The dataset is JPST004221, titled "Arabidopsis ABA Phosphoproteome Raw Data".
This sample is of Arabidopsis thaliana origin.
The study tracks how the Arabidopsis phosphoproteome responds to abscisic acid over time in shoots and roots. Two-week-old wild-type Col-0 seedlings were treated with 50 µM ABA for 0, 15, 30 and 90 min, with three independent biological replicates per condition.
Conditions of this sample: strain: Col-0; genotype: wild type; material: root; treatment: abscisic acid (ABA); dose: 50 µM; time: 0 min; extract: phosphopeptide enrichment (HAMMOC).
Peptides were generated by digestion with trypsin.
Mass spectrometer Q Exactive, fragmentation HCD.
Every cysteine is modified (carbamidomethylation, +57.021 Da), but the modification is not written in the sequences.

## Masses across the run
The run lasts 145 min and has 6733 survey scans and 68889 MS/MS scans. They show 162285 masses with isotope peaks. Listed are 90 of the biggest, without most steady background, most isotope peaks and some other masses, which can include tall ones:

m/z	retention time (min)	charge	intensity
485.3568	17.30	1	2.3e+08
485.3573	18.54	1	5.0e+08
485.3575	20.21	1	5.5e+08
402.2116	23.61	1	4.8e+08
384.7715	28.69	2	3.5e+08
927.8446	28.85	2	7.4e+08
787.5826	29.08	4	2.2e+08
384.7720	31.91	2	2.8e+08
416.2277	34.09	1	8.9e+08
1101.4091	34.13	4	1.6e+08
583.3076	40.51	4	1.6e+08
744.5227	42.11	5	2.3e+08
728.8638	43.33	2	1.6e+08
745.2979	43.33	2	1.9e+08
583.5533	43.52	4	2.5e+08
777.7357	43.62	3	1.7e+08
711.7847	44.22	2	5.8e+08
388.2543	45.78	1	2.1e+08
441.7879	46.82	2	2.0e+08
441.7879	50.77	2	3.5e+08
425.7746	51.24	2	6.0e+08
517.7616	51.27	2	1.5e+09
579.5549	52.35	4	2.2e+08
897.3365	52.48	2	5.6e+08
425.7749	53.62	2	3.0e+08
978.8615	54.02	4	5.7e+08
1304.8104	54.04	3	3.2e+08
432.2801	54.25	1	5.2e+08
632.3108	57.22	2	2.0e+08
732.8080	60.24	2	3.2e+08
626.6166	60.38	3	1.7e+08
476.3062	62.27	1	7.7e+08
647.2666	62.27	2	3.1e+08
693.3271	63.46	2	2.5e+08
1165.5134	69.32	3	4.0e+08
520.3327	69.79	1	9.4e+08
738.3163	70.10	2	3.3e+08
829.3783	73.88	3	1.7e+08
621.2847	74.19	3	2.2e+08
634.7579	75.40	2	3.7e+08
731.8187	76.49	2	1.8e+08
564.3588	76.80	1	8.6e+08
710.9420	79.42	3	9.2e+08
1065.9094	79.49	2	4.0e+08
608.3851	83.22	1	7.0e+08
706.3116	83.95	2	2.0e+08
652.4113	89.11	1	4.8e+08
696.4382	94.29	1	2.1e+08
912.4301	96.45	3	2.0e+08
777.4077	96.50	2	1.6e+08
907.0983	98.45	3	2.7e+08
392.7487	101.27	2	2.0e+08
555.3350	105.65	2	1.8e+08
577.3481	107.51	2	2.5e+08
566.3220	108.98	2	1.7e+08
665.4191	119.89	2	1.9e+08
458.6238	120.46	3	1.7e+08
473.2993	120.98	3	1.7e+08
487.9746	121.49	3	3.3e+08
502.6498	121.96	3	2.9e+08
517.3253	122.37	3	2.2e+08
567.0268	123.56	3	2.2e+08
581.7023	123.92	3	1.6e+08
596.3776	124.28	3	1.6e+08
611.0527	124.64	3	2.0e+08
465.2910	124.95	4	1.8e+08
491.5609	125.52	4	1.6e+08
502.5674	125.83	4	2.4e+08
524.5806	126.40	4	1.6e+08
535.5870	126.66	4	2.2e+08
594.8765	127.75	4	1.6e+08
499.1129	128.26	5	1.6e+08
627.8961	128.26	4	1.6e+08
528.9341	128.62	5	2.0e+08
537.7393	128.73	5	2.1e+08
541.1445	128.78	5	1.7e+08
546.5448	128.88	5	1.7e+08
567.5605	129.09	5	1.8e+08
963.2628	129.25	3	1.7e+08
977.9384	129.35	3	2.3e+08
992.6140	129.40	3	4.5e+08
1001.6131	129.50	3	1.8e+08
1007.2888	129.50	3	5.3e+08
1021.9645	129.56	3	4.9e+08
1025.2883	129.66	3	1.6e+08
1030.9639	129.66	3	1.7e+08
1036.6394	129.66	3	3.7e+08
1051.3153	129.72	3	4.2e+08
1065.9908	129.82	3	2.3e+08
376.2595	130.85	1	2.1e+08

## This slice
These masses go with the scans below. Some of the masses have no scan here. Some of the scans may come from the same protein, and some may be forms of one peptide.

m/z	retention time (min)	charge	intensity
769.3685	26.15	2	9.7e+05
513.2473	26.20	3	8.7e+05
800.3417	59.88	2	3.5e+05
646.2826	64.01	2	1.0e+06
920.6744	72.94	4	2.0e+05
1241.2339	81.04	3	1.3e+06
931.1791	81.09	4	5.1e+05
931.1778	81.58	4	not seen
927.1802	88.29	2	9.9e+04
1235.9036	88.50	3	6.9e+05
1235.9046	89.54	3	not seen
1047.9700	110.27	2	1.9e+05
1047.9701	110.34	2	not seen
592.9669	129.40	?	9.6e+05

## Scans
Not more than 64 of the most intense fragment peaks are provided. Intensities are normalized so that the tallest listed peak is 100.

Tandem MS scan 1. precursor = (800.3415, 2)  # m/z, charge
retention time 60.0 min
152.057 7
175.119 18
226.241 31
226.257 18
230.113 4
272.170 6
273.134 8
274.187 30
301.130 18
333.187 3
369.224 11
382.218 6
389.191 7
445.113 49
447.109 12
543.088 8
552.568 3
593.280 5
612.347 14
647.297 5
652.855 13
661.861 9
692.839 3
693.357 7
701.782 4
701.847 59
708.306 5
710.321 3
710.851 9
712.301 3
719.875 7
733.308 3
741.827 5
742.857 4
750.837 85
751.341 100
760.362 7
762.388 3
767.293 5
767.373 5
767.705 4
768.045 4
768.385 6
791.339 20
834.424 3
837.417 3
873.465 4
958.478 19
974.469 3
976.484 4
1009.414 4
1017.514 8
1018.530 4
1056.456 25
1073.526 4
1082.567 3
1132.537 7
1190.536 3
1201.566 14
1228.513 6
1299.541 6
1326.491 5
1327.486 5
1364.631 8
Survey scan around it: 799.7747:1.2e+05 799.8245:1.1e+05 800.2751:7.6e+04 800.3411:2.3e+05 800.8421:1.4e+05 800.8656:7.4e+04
Annotated peaks:
  175.119 y1
  274.187 y2
  647.297 y5
  873.465 y7
  1017.514 y9
  1132.537 y10
  1299.541 y11
  301.130 b2
  1326.491 b11
  1201.566 y11-98
  1364.631 y12-98
  1228.513 b11-98
  273.134 a2
  751.341 precursor-98^2+
  791.339 precursor-18^2+
  1327.486 b11 isotope
Interpretation: HYS[Phospho]DGSLLEEDVR (0.99)

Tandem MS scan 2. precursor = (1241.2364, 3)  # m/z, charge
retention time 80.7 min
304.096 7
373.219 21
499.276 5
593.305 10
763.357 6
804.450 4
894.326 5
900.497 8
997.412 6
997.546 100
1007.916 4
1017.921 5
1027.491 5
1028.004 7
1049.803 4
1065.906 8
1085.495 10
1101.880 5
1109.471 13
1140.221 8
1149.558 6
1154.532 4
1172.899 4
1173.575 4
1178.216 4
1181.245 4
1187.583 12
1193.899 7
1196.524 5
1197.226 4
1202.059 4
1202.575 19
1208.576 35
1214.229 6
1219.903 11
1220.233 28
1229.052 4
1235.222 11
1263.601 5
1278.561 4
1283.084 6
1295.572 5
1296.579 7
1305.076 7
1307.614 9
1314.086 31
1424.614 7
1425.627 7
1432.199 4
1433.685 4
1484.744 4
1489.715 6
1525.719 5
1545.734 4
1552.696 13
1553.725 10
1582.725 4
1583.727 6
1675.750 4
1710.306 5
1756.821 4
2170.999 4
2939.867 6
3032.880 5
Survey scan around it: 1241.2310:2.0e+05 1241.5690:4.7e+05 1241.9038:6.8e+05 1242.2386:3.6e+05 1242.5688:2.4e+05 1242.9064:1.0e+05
Annotated peaks:
  373.219 y3
  593.305 y5
  900.497 y8
  997.546 y9
  499.276 y9^2+
  1525.719 y13
  763.357 y13^2+
  1582.725 y14
  1085.495 y20^2+
  1149.558 y21^2+
  1263.601 y23^2+
  1432.199 y26^2+
  1178.216 y32^3+
  304.096 b2
  1109.471 b9
  1295.572 b11
  1424.614 b12
  1552.696 b13
  1229.052 b22^2+
  1484.744 y14-98
  1278.561 b11-17
  1314.086 b24-98^2+
  1208.576 precursor-98^3+
  1219.903 precursor-64^3+
  1235.222 precursor-18^3+
  1220.233 precursor-64^3+ isotope
  1296.579 b11 isotope
  1425.627 b12 isotope
  1583.727 y14 isotope
Interpretation: [Acetyl]-M[Oxidation]NPSEQNHLSVEKPSQTSSGPYTS[Phospho]PPPIGYPTR (0.85)

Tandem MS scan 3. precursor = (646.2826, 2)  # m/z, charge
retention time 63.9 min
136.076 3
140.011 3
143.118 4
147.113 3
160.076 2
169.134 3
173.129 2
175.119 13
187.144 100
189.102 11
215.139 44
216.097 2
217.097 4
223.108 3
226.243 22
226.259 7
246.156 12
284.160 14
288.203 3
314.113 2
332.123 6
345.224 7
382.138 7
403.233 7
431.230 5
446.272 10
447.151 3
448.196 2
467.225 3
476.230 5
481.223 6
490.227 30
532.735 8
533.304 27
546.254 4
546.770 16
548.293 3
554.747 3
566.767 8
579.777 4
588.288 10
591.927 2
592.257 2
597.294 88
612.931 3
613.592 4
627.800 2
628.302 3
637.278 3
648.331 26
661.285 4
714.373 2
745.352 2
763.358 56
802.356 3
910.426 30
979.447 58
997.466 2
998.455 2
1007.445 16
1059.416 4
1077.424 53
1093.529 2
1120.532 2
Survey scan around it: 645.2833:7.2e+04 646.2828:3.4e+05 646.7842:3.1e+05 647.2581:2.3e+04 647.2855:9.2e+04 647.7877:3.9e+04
Annotated peaks:
  175.119 y1
  246.156 y2
  345.224 y3
  446.272 y4
  533.304 y5
  648.331 y6
  763.358 y7
  910.426 y8
  1077.424 y9
  215.139 b2
  382.138 b3
  745.352 y7-18
  979.447 y9-98
  1059.416 y9-18
  490.227 y9-98^2+
  546.770 y10-98^2+
  284.160 b3-98
  431.230 b4-98
  546.254 b5-98
  661.285 b6-98
  187.144 a2
  597.294 precursor-98^2+
  637.278 precursor-18^2+
Interpretation: TLS[Phospho]FDDSTVAR (0.99)

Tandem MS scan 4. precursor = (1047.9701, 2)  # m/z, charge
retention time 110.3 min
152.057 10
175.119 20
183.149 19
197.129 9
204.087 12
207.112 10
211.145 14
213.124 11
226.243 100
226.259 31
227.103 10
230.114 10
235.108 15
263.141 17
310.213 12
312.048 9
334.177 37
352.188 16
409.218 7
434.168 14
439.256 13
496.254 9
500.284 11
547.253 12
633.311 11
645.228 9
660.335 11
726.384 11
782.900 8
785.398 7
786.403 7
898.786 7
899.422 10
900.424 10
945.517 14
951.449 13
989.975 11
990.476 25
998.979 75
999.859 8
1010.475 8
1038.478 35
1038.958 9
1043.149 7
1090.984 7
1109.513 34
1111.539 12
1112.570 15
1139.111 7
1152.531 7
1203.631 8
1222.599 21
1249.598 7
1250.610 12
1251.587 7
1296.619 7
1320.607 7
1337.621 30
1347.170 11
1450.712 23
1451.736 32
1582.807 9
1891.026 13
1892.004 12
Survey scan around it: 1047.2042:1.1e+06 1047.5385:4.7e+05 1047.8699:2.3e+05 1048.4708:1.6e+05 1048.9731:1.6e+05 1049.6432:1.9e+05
Annotated peaks:
  175.119 y1
  409.218 y3
  496.254 y4
  633.311 y5
  951.449 y8
  1038.478 y9
  1109.513 y10
  1222.599 y11
  1337.621 y12
  1450.712 y13
  645.228 b5
  1320.607 y12-17
  434.168 b4-98
  547.253 b5-98
  660.335 b6-98
  998.979 precursor-98^2+
  1038.958 precursor-18^2+
Interpretation: S[Phospho]YSNLLDLASGNFHSFSR (0.75); SYS[Phospho]NLLDLASGNFHSFSR (0.25)
The peaks do not settle the modification site.

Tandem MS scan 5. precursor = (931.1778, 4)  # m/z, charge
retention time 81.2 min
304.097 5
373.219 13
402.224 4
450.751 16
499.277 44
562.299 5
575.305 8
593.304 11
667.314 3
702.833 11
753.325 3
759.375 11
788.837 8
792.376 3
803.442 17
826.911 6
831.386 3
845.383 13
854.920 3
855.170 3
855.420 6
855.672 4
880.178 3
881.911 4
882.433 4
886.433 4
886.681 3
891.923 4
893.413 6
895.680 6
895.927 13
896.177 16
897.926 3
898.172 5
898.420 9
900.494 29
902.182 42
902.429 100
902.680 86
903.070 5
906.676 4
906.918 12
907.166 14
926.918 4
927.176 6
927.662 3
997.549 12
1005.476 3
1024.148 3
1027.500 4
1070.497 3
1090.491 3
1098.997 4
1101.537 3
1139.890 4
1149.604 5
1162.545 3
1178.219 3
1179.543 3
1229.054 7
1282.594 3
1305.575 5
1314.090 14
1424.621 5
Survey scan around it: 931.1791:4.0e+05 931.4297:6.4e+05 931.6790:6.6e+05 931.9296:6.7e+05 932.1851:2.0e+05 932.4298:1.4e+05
The same neutral mass as scan 2, in a different charge state. Shared peaks include that scan's b12, b22^2+, y3, y5, y8, y9, y9^2+ and y32^3+.
Annotated peaks:
  373.219 y3
  593.304 y5
  803.442 y7
  402.224 y7^2+
  900.494 y8
  450.751 y8^2+
  997.549 y9
  499.277 y9^2+
  1178.219 y32^3+
  304.097 b2
  1424.621 b12
  1098.997 b20^2+
  1229.054 b22^2+
  1090.491 b20-17^2+
  1314.090 b24-98^2+
  906.676 precursor-98^4+
  926.918 precursor-17^4+
  927.176 precursor-17^4+ isotope
Interpretation: [Acetyl]-M[Oxidation]NPSEQNHLSVEKPSQTSSGPYTS[Phospho]PPPIGYPTR (0.75); [Acetyl]-M[Oxidation]NPSEQNHLSVEKPSQTSSGPYT[Phospho]SPPPIGYPTR (0.10)
The peaks do not settle the modification site.

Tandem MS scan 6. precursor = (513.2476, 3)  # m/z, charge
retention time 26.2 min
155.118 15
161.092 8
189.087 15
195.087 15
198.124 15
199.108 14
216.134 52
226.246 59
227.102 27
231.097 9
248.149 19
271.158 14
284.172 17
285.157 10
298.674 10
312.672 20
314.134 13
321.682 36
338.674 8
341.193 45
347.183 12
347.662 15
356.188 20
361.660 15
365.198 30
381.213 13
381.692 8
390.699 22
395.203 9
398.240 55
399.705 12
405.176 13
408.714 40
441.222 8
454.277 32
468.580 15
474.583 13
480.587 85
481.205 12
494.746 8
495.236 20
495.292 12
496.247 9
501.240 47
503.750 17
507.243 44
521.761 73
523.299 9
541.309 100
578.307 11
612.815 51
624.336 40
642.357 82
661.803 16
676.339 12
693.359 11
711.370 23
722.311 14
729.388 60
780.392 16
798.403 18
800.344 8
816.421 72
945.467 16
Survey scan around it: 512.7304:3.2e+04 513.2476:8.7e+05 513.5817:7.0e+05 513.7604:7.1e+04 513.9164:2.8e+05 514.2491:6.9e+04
Annotated peaks:
  284.172 y2
  341.193 y3
  454.277 y4
  541.309 y5
  271.158 y5^2+
  642.357 y6
  321.682 y6^2+
  729.388 y7
  365.198 y7^2+
  816.421 y8
  408.714 y8^2+
  945.467 y9
  521.761 y10^2+
  578.307 y11^2+
  661.803 y12^2+
  216.134 b2
  722.311 b6
  361.660 b6^2+
  405.176 b7^2+
  523.299 y5-18
  612.815 y12-98^2+
  198.124 b2-18
  199.108 b2-17
  285.157 b3-98
  398.240 b4-98
  495.292 b5-98
  248.149 b5-98^2+
  624.336 b6-98
  312.672 b6-98^2+
  711.370 b7-98
  356.188 b7-98^2+
  798.403 b8-98
  399.705 b8-98^2+
  480.587 precursor-98^3+
  507.243 precursor-18^3+
  161.092 int. ST-28
  189.087 int. ST
  195.087 int. GH
  227.102 int. PE
  314.134 int. PES
  395.203 int. SLGH
Interpretation: SKS[Phospho]LPESSTSLGHK (0.99)

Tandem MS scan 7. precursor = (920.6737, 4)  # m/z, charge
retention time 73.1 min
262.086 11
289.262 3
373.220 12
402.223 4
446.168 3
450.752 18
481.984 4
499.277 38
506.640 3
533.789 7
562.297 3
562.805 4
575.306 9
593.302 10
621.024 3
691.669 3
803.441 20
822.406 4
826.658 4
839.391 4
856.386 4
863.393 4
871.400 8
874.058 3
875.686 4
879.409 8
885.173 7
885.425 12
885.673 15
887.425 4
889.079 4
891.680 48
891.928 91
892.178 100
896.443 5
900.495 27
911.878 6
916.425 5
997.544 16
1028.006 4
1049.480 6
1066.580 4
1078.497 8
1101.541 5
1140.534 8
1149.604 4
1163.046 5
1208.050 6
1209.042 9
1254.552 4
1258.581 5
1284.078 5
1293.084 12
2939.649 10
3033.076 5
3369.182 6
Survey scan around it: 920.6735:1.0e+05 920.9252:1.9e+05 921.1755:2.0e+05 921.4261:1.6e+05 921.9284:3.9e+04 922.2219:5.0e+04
Relative to scan 2, the neutral mass is about 42.02 Da lighter. Recurring here: scan 2's y3, y5, y8, y9 and y9^2+. Shifted by that mass, divided by the ion's charge: that scan's b22^2+ to 1208.050.
Annotated peaks:
  373.220 y3
  593.302 y5
  803.441 y7
  402.223 y7^2+
  900.495 y8
  450.752 y8^2+
  997.544 y9
  499.277 y9^2+
  262.086 b2
  446.168 b4
  1049.480 b19^2+
  1208.050 b22^2+
  1258.581 b23^2+
  839.391 b23^3+
  533.789 y10-98^2+
  1140.534 y21-18^2+
  1293.084 b24-98^2+
  916.425 precursor-17^4+
Interpretation: M[Oxidation]NPSEQNHLSVEKPSQTSSGPYTS[Phospho]PPPIGYPTR (0.90)

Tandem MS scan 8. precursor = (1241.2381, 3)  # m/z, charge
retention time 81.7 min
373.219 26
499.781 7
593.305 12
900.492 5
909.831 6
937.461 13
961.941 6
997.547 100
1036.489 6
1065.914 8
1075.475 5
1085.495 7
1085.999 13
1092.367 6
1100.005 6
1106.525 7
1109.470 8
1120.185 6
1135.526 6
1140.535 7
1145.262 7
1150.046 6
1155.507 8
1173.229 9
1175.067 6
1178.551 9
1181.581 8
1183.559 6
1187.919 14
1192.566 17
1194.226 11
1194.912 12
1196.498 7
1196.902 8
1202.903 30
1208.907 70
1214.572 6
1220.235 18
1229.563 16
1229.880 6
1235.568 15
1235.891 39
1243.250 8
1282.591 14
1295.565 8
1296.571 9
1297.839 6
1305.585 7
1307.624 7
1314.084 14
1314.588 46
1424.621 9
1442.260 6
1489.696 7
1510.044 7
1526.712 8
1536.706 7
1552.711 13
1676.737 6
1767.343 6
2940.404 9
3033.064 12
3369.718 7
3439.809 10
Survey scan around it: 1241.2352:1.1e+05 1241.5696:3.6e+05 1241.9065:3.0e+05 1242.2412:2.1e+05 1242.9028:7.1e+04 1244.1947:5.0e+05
The same precursor as scan 2. Shared peaks include scan 2's b11, b12, b13, y3, y5, y8, y9 and y20^2+.
Annotated peaks:
  373.219 y3
  593.305 y5
  900.492 y8
  997.547 y9
  1085.495 y20^2+
  1109.470 b9
  1196.498 b10
  1295.565 b11
  1424.621 b12
  1552.711 b13
  1140.535 y21-18^2+
  1314.084 b24-98^2+
  1235.568 precursor-17^3+
  1085.999 y20^2+ isotope
  1296.571 b11 isotope
Interpretation: [Acetyl]-M[Oxidation]NPSEQNHLSVEKPSQTSSGPYTS[Phospho]PPPIGYPTR (0.80)

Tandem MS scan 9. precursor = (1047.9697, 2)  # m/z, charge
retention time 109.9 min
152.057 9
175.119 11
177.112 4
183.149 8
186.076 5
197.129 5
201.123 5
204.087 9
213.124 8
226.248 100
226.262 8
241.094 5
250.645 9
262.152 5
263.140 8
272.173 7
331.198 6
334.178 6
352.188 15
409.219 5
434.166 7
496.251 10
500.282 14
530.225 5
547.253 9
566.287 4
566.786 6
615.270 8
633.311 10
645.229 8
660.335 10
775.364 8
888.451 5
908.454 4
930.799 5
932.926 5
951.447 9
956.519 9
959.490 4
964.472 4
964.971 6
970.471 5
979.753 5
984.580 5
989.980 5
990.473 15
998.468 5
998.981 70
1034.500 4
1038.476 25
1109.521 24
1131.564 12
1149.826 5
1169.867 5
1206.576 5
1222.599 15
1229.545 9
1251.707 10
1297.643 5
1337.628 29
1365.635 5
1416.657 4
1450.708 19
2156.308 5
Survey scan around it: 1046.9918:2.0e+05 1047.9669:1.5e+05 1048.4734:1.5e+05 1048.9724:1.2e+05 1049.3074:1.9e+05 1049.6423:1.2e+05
Annotated peaks:
  175.119 y1
  262.152 y2
  409.219 y3
  496.251 y4
  633.311 y5
  951.447 y8
  1038.476 y9
  1109.521 y10
  1222.599 y11
  1337.628 y12
  1450.708 y13
  964.472 y17^2+
  645.229 b5
  434.166 b4-98
  547.253 b5-98
  660.335 b6-98
  775.364 b7-98
  888.451 b8-98
  959.490 b9-98
  998.981 precursor-98^2+
  964.971 y17^2+ isotope
Interpretation: S[Phospho]YSNLLDLASGNFHSFSR (0.95)

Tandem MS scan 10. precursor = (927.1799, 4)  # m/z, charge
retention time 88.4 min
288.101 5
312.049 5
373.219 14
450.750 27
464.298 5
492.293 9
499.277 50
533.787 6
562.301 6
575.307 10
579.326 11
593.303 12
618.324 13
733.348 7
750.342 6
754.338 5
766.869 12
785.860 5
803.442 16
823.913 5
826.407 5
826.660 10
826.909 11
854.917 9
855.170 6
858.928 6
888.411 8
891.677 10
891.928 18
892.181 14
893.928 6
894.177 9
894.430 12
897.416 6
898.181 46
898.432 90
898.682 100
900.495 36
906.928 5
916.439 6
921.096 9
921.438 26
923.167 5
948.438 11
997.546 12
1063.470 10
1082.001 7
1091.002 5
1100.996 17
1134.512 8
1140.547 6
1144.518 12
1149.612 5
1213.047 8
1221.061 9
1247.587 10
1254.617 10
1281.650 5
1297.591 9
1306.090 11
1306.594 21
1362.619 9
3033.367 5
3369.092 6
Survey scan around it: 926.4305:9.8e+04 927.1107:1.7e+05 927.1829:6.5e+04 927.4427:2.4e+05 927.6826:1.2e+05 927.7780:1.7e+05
Relative to scan 2, the neutral mass is about 16.00 Da lighter. Shared peaks include scan 2's y3, y5, y8, y9 and y9^2+. Moved by the same mass, divided by the ion's charge: that scan's b2 to 288.101, b22^2+ to 1221.061.
Annotated peaks:
  373.219 y3
  593.303 y5
  803.442 y7
  900.495 y8
  450.750 y8^2+
  997.546 y9
  499.277 y9^2+
  288.101 b2
  1091.002 b20^2+
  1221.061 b22^2+
  533.787 y10-98^2+
  1247.587 y11-18
  1140.547 y21-18^2+
  1082.001 b20-18^2+
  1306.090 b24-98^2+
  1306.594 b24-98^2+ isotope
Interpretation: [Acetyl]-MNPSEQNHLSVEKPSQTSSGPYTS[Phospho]PPPIGYPTR (0.85)
Likely also present: IGIAHSPAWFEAHDLADSQDGASIDR (3+), giving b5 492.293, b6 579.326, y6 618.324, y7 733.348, y9 948.438, y10 1063.470, y13 1362.619

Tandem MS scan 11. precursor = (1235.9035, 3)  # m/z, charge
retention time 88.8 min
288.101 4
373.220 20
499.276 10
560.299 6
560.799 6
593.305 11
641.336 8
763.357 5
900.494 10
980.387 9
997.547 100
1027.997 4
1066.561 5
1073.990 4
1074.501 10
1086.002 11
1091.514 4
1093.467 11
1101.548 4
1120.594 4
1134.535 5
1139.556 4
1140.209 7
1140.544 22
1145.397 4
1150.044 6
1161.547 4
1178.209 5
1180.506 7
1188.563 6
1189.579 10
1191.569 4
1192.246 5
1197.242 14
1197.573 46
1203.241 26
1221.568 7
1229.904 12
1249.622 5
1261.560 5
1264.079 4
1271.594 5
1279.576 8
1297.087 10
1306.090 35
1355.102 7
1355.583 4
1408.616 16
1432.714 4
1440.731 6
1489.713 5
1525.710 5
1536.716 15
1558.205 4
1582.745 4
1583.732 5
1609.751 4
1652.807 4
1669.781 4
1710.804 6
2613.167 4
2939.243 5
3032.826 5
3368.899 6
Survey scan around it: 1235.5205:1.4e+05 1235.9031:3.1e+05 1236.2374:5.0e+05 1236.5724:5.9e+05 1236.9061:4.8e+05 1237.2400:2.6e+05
The same neutral mass as scan 10, at another charge and at about the same time. Shared peaks include scan 10's b2, y3, y5, y8, y9 and y9^2+.
Annotated peaks:
  373.220 y3
  593.305 y5
  900.494 y8
  997.547 y9
  499.276 y9^2+
  1525.710 y13
  763.357 y13^2+
  1582.745 y14
  1669.781 y15
  1140.209 y31^3+
  288.101 b2
  980.387 b8
  1093.467 b9
  1180.506 b10
  1279.576 b11
  1408.616 b12
  1536.716 b13
  1271.594 b23^2+
  1066.561 y10-98
  1140.544 y21-18^2+
  1261.560 b11-18
  1306.090 b24-98^2+
  1203.241 precursor-98^3+
  1229.904 precursor-18^3+
Interpretation: [Acetyl]-MNPSEQNHLSVEKPSQTSSGPYTS[Phospho]PPPIGYPTR (0.90)

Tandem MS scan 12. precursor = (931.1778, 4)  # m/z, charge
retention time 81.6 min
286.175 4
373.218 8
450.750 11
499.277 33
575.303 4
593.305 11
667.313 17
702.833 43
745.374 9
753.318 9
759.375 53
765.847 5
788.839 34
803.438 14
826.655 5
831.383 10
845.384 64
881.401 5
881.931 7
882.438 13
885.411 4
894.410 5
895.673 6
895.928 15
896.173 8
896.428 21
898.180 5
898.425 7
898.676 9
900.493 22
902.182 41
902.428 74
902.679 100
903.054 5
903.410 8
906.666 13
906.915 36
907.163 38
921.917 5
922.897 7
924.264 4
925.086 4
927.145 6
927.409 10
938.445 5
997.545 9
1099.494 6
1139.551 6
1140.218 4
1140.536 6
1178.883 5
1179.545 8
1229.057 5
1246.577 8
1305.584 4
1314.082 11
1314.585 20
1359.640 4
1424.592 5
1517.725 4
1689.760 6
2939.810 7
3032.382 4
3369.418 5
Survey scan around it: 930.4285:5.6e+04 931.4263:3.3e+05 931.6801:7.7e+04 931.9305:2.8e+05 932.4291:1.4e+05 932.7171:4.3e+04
Annotated peaks:
  373.218 y3
  593.305 y5
  803.438 y7
  900.493 y8
  450.750 y8^2+
  997.545 y9
  499.277 y9^2+
  1140.218 y31^3+
  1424.592 b12
  1229.057 b22^2+
  1140.536 y21-18^2+
  1314.082 b24-98^2+
  1314.585 b24-98^2+ isotope
Interpretation: [Acetyl]-M[Oxidation]NPSEQNHLSVEKPSQTSSGPYTS[Phospho]PPPIGYPTR (0.30); [Acetyl]-M[Oxidation]NPSEQNHLSVEKPSQTSSGPY[Phospho]TSPPPIGYPTR (0.30); [Acetyl]-M[Oxidation]NPS[Phospho]EQNHLSVEKPSQTSSGPYTSPPPIGYPTR (0.10); [Acetyl]-M[Oxidation]NPSEQNHLSVEKPSQTSSGPYT[Phospho]SPPPIGYPTR (0.05)
The peaks do not settle the modification site.

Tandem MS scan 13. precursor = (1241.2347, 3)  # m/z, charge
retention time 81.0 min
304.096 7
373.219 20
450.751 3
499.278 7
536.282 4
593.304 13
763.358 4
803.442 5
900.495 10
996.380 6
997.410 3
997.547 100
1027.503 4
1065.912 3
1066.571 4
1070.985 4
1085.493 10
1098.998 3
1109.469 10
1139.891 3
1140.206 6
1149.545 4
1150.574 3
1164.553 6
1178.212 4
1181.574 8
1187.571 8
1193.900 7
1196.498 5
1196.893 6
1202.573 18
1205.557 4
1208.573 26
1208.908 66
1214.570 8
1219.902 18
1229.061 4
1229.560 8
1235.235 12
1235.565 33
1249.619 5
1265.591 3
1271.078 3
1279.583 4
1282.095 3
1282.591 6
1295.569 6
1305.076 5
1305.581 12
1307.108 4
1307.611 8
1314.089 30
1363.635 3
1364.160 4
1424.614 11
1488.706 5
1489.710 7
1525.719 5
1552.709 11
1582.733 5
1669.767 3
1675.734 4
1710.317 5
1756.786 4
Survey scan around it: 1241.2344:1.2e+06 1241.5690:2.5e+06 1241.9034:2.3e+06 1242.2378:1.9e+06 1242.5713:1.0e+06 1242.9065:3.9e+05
The same precursor as scan 2 and at about the same time. The peaks in common include that scan's y9, y9^2+, y13, y13^2+, y14, y20^2+, y21^2+ and y32^3+.
Annotated peaks:
  373.219 y3
  536.282 y4
  593.304 y5
  803.442 y7
  900.495 y8
  450.751 y8^2+
  997.547 y9
  499.278 y9^2+
  1164.553 y10
  1265.591 y11
  1525.719 y13
  763.358 y13^2+
  1582.733 y14
  1669.767 y15
  1756.786 y16
  1085.493 y20^2+
  1149.545 y21^2+
  1307.108 y24^2+
  1140.206 y31^3+
  1178.212 y32^3+
  304.096 b2
  996.380 b8
  1109.469 b9
  1196.498 b10
  1295.569 b11
  1424.614 b12
  1552.709 b13
  1098.998 b20^2+
  1229.061 b22^2+
  1279.583 b23^2+
  1066.571 y10-98
  1205.557 y22-17^2+
  1488.706 b13-64
  1271.078 b23-17^2+
  1314.089 b24-98^2+
  1208.573 precursor-98^3+
  1219.902 precursor-64^3+
  1235.235 precursor-18^3+
  1235.565 precursor-17^3+
  1208.908 precursor-98^3+ isotope
  1229.560 b22^2+ isotope
  1307.611 y24^2+ isotope
  1489.710 b13-64 isotope
Interpretation: [Acetyl]-M[Oxidation]NPSEQNHLSVEKPSQTSSGPYTS[Phospho]PPPIGYPTR (0.99)

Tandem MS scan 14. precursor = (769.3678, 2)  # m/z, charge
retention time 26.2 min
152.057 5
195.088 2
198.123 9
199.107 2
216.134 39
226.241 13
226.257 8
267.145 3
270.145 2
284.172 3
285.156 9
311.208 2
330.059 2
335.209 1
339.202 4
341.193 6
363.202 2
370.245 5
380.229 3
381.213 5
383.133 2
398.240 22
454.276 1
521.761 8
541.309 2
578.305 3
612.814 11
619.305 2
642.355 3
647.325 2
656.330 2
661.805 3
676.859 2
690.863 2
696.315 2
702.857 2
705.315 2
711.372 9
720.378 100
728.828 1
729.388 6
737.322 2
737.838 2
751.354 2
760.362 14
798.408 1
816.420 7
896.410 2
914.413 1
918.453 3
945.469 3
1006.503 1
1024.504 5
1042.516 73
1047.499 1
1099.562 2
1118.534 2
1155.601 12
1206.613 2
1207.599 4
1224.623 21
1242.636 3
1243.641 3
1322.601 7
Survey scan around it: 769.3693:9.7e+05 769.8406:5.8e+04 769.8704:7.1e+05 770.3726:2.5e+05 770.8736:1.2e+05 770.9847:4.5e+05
Same neutral mass as scan 6, at another charge and at about the same time. Shared peaks include scan 6's y5, y6, y7, y8, y9, y10^2+, y11^2+ and y12^2+.
Annotated peaks:
  284.172 y2
  341.193 y3
  454.276 y4
  541.309 y5
  642.355 y6
  729.388 y7
  816.420 y8
  945.469 y9
  1042.516 y10
  521.761 y10^2+
  1155.601 y11
  578.305 y11^2+
  1322.601 y12
  661.805 y12^2+
  216.134 b2
  383.133 b3
  696.315 b13^2+
  267.145 y2-17
  1024.504 y10-18
  1224.623 y12-98
  612.814 y12-98^2+
  676.859 y13-98^2+
  198.123 b2-18
  199.107 b2-17
  285.156 b3-98
  398.240 b4-98
  711.372 b7-98
  1099.562 b11-98
  647.325 b13-98^2+
  720.378 precursor-98^2+
  760.362 precursor-18^2+
  195.088 int. GH
Interpretation: SKS[Phospho]LPESSTSLGHK (0.99)

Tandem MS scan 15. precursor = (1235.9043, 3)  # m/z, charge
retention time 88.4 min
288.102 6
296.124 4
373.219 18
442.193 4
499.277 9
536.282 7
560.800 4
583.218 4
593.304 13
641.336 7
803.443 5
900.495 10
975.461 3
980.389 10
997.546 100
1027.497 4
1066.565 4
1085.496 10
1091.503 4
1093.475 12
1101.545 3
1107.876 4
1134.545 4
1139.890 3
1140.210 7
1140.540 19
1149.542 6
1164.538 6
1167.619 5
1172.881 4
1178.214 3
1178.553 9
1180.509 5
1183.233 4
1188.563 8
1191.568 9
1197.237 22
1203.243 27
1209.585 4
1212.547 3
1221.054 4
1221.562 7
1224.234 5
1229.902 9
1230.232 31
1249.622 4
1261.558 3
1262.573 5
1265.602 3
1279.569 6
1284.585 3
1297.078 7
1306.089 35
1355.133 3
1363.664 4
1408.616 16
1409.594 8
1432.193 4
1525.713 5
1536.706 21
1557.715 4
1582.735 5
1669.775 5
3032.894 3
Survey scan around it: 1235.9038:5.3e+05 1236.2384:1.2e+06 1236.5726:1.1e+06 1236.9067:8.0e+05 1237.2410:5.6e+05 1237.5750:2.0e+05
Same neutral mass as scan 10, at another charge and at about the same time. The peaks in common include that scan's b2, b22^2+, y3, y5, y7, y8, y9 and y9^2+.
Annotated peaks:
  373.219 y3
  536.282 y4
  593.304 y5
  803.443 y7
  900.495 y8
  997.546 y9
  499.277 y9^2+
  1164.538 y10
  1265.602 y11
  1525.713 y13
  1582.735 y14
  1669.775 y15
  1085.496 y20^2+
  1149.542 y21^2+
  1363.664 y25^2+
  1432.193 y26^2+
  1140.210 y31^3+
  1178.214 y32^3+
  288.102 b2
  980.389 b8
  1093.475 b9
  1180.509 b10
  1279.569 b11
  1408.616 b12
  1536.706 b13
  975.461 b17^2+
  1221.054 b22^2+
  1066.565 y10-98
  1167.619 y11-98
  1140.540 y21-18^2+
  1355.133 y25-17^2+
  583.218 b5-18
  1261.558 b11-18
  1212.547 b22-17^2+
  1262.573 b23-18^2+
  1306.089 b24-98^2+
  1203.243 precursor-98^3+
  1229.902 precursor-18^3+
  1230.232 precursor-17^3+
  442.193 int. PSEQ
  1178.553 y32^3+ isotope
  1221.562 b22^2+ isotope
Interpretation: [Acetyl]-MNPSEQNHLSVEKPSQTSSGPYTS[Phospho]PPPIGYPTR (0.98)

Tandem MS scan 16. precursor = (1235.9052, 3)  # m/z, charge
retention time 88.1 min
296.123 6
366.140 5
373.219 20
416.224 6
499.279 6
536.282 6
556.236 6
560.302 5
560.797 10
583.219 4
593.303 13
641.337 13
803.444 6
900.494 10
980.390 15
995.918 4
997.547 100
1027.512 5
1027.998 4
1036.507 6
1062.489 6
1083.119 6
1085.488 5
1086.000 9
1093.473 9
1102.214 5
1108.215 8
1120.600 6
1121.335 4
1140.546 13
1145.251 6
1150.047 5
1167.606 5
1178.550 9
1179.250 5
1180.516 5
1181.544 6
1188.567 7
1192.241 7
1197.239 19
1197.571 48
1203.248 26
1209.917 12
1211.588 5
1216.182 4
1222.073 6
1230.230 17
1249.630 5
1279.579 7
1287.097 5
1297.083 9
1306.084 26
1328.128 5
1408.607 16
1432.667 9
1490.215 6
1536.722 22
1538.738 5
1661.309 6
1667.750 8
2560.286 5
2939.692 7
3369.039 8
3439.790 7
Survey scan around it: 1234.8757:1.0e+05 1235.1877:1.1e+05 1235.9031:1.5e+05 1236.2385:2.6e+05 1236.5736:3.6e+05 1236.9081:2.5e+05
The same precursor as scan 15 and at about the same time. Recurring here: that scan's y3, y4, y5, y7, y8, y9, y9^2+ and y20^2+.
Annotated peaks:
  373.219 y3
  536.282 y4
  593.303 y5
  803.444 y7
  900.494 y8
  997.547 y9
  499.279 y9^2+
  1085.488 y20^2+
  980.390 b8
  1093.473 b9
  1180.516 b10
  1279.579 b11
  1408.607 b12
  1536.722 b13
  1062.489 b19^2+
  1167.606 y11-98
  1036.507 y20-98^2+
  1140.546 y21-18^2+
  583.219 b5-18
  1306.084 b24-98^2+
  1203.248 precursor-98^3+
  1230.230 precursor-17^3+
  556.236 int. PSEQN
Interpretation: [Acetyl]-MNPSEQNHLSVEKPSQTSSGPYTS[Phospho]PPPIGYPTR (0.85)

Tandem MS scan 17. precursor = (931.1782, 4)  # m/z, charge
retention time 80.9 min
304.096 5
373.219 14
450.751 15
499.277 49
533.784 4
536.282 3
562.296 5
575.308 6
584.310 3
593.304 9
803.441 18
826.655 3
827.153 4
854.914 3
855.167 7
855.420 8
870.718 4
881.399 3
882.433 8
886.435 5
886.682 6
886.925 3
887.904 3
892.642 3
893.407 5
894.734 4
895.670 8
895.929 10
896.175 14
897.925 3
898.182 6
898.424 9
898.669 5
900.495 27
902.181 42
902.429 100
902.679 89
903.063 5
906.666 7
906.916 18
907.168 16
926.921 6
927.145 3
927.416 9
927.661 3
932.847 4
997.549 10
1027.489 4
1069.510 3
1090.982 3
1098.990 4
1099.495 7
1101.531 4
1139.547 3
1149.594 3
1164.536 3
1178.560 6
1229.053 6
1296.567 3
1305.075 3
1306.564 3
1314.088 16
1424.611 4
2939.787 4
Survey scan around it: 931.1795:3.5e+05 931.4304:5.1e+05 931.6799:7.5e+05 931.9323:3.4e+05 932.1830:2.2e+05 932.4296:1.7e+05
The same neutral mass as scan 13, in a different charge state and at about the same time. The peaks in common include scan 13's y4, y5, y7, y8, y8^2+, y9, y9^2+ and y10.
Annotated peaks:
  373.219 y3
  536.282 y4
  593.304 y5
  803.441 y7
  900.495 y8
  450.751 y8^2+
  997.549 y9
  499.277 y9^2+
  1164.536 y10
  304.096 b2
  1424.611 b12
  1098.990 b20^2+
  1229.053 b22^2+
  533.784 y10-98^2+
  584.310 y11-98^2+
  1314.088 b24-98^2+
  926.921 precursor-17^4+
  1099.495 b20^2+ isotope
Interpretation: [Acetyl]-M[Oxidation]NPSEQNHLSVEKPSQTSSGPYTS[Phospho]PPPIGYPTR (0.90)

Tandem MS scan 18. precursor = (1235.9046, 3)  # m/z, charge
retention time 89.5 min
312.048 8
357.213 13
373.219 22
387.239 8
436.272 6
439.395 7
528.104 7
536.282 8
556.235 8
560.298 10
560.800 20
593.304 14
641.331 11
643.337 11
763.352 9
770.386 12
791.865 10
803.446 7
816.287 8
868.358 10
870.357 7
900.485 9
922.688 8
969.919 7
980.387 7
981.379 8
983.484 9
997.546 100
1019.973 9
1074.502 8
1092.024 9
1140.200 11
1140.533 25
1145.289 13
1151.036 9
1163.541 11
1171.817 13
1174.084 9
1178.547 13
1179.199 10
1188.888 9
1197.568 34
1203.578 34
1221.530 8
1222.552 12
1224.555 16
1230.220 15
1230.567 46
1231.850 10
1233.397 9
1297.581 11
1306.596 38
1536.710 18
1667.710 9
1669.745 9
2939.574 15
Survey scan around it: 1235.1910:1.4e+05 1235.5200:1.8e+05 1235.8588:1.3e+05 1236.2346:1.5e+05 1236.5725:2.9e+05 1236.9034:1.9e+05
The same precursor as scan 15. The peaks in common include that scan's y3, y4, y5, y7, y8, y9, y15 and y31^3+.
Annotated peaks:
  373.219 y3
  536.282 y4
  593.304 y5
  803.446 y7
  900.485 y8
  997.546 y9
  763.352 y13^2+
  791.865 y14^2+
  1669.745 y15
  1140.200 y31^3+
  980.387 b8
  1536.710 b13
  1140.533 y21-18^2+
  1230.220 precursor-17^3+
  357.213 int. VEK
  556.235 int. PSEQN
Interpretation: [Acetyl]-MNPSEQNHLSVEKPSQTSSGPYTS[Phospho]PPPIGYPTR (0.75); [Acetyl]-MNPSEQNHLSVEKPSQTSSGPY[Phospho]TSPPPIGYPTR (0.05)
The peaks do not settle the modification site.

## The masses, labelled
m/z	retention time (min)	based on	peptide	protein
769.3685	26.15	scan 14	SKS[Phospho]LPESSTSLGHK	Uncharacterized protein (A0A5S9YAY1)
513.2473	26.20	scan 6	SKS[Phospho]LPESSTSLGHK	Uncharacterized protein (A0A5S9YAY1)
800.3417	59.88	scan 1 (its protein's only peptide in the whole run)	HYS[Phospho]DGSLLEEDVR	Uncharacterized protein (A0A178VP14) (rests on one peptide)
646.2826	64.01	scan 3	TLS[Phospho]FDDSTVAR	Uncharacterized protein (A0A5S9YAY1)
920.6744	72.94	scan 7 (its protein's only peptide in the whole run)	M[Oxidation]NPSEQNHLSVEKPSQTSSGPYTS[Phospho]PPPIGYPTR	CYSTM9 (rests on one peptide)
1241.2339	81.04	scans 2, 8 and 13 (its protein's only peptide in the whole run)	[Acetyl]-M[Oxidation]NPSEQNHLSVEKPSQTSSGPYTS[Phospho]PPPIGYPTR	CYSTM9 (rests on one peptide)
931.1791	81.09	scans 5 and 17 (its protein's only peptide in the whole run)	[Acetyl]-M[Oxidation]NPSEQNHLSVEKPSQTSSGPYTS[Phospho]PPPIGYPTR	CYSTM9 (rests on one peptide)
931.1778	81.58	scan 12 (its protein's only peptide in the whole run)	[Acetyl]-M[Oxidation]NPSEQNHLSVEKPSQTSSGPYTS[Phospho]PPPIGYPTR (only a guess)	CYSTM9, if the peptide is right (rests on one peptide)
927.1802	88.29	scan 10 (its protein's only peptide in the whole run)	[Acetyl]-MNPSEQNHLSVEKPSQTSSGPYTS[Phospho]PPPIGYPTR	CYSTM9 (rests on one peptide)
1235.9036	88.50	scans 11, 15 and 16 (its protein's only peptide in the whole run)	[Acetyl]-MNPSEQNHLSVEKPSQTSSGPYTS[Phospho]PPPIGYPTR	CYSTM9 (rests on one peptide)
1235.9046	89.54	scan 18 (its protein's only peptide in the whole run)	[Acetyl]-MNPSEQNHLSVEKPSQTSSGPYTS[Phospho]PPPIGYPTR (uncertain)	CYSTM9, if the peptide is right (rests on one peptide)
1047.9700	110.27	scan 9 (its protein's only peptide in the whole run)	S[Phospho]YSNLLDLASGNFHSFSR	TPS5 (rests on one peptide)
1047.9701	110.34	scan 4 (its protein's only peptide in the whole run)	S[Phospho]YSNLLDLASGNFHSFSR (site uncertain)	TPS5 (rests on one peptide)
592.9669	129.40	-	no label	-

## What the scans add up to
- Scans 3, 6 and 14: 2 peptides of Uncharacterized protein (C24_LOCUS24420, A0A5S9YAY1). These scans cover residues 485-498 and 646-656 of its 850 residues.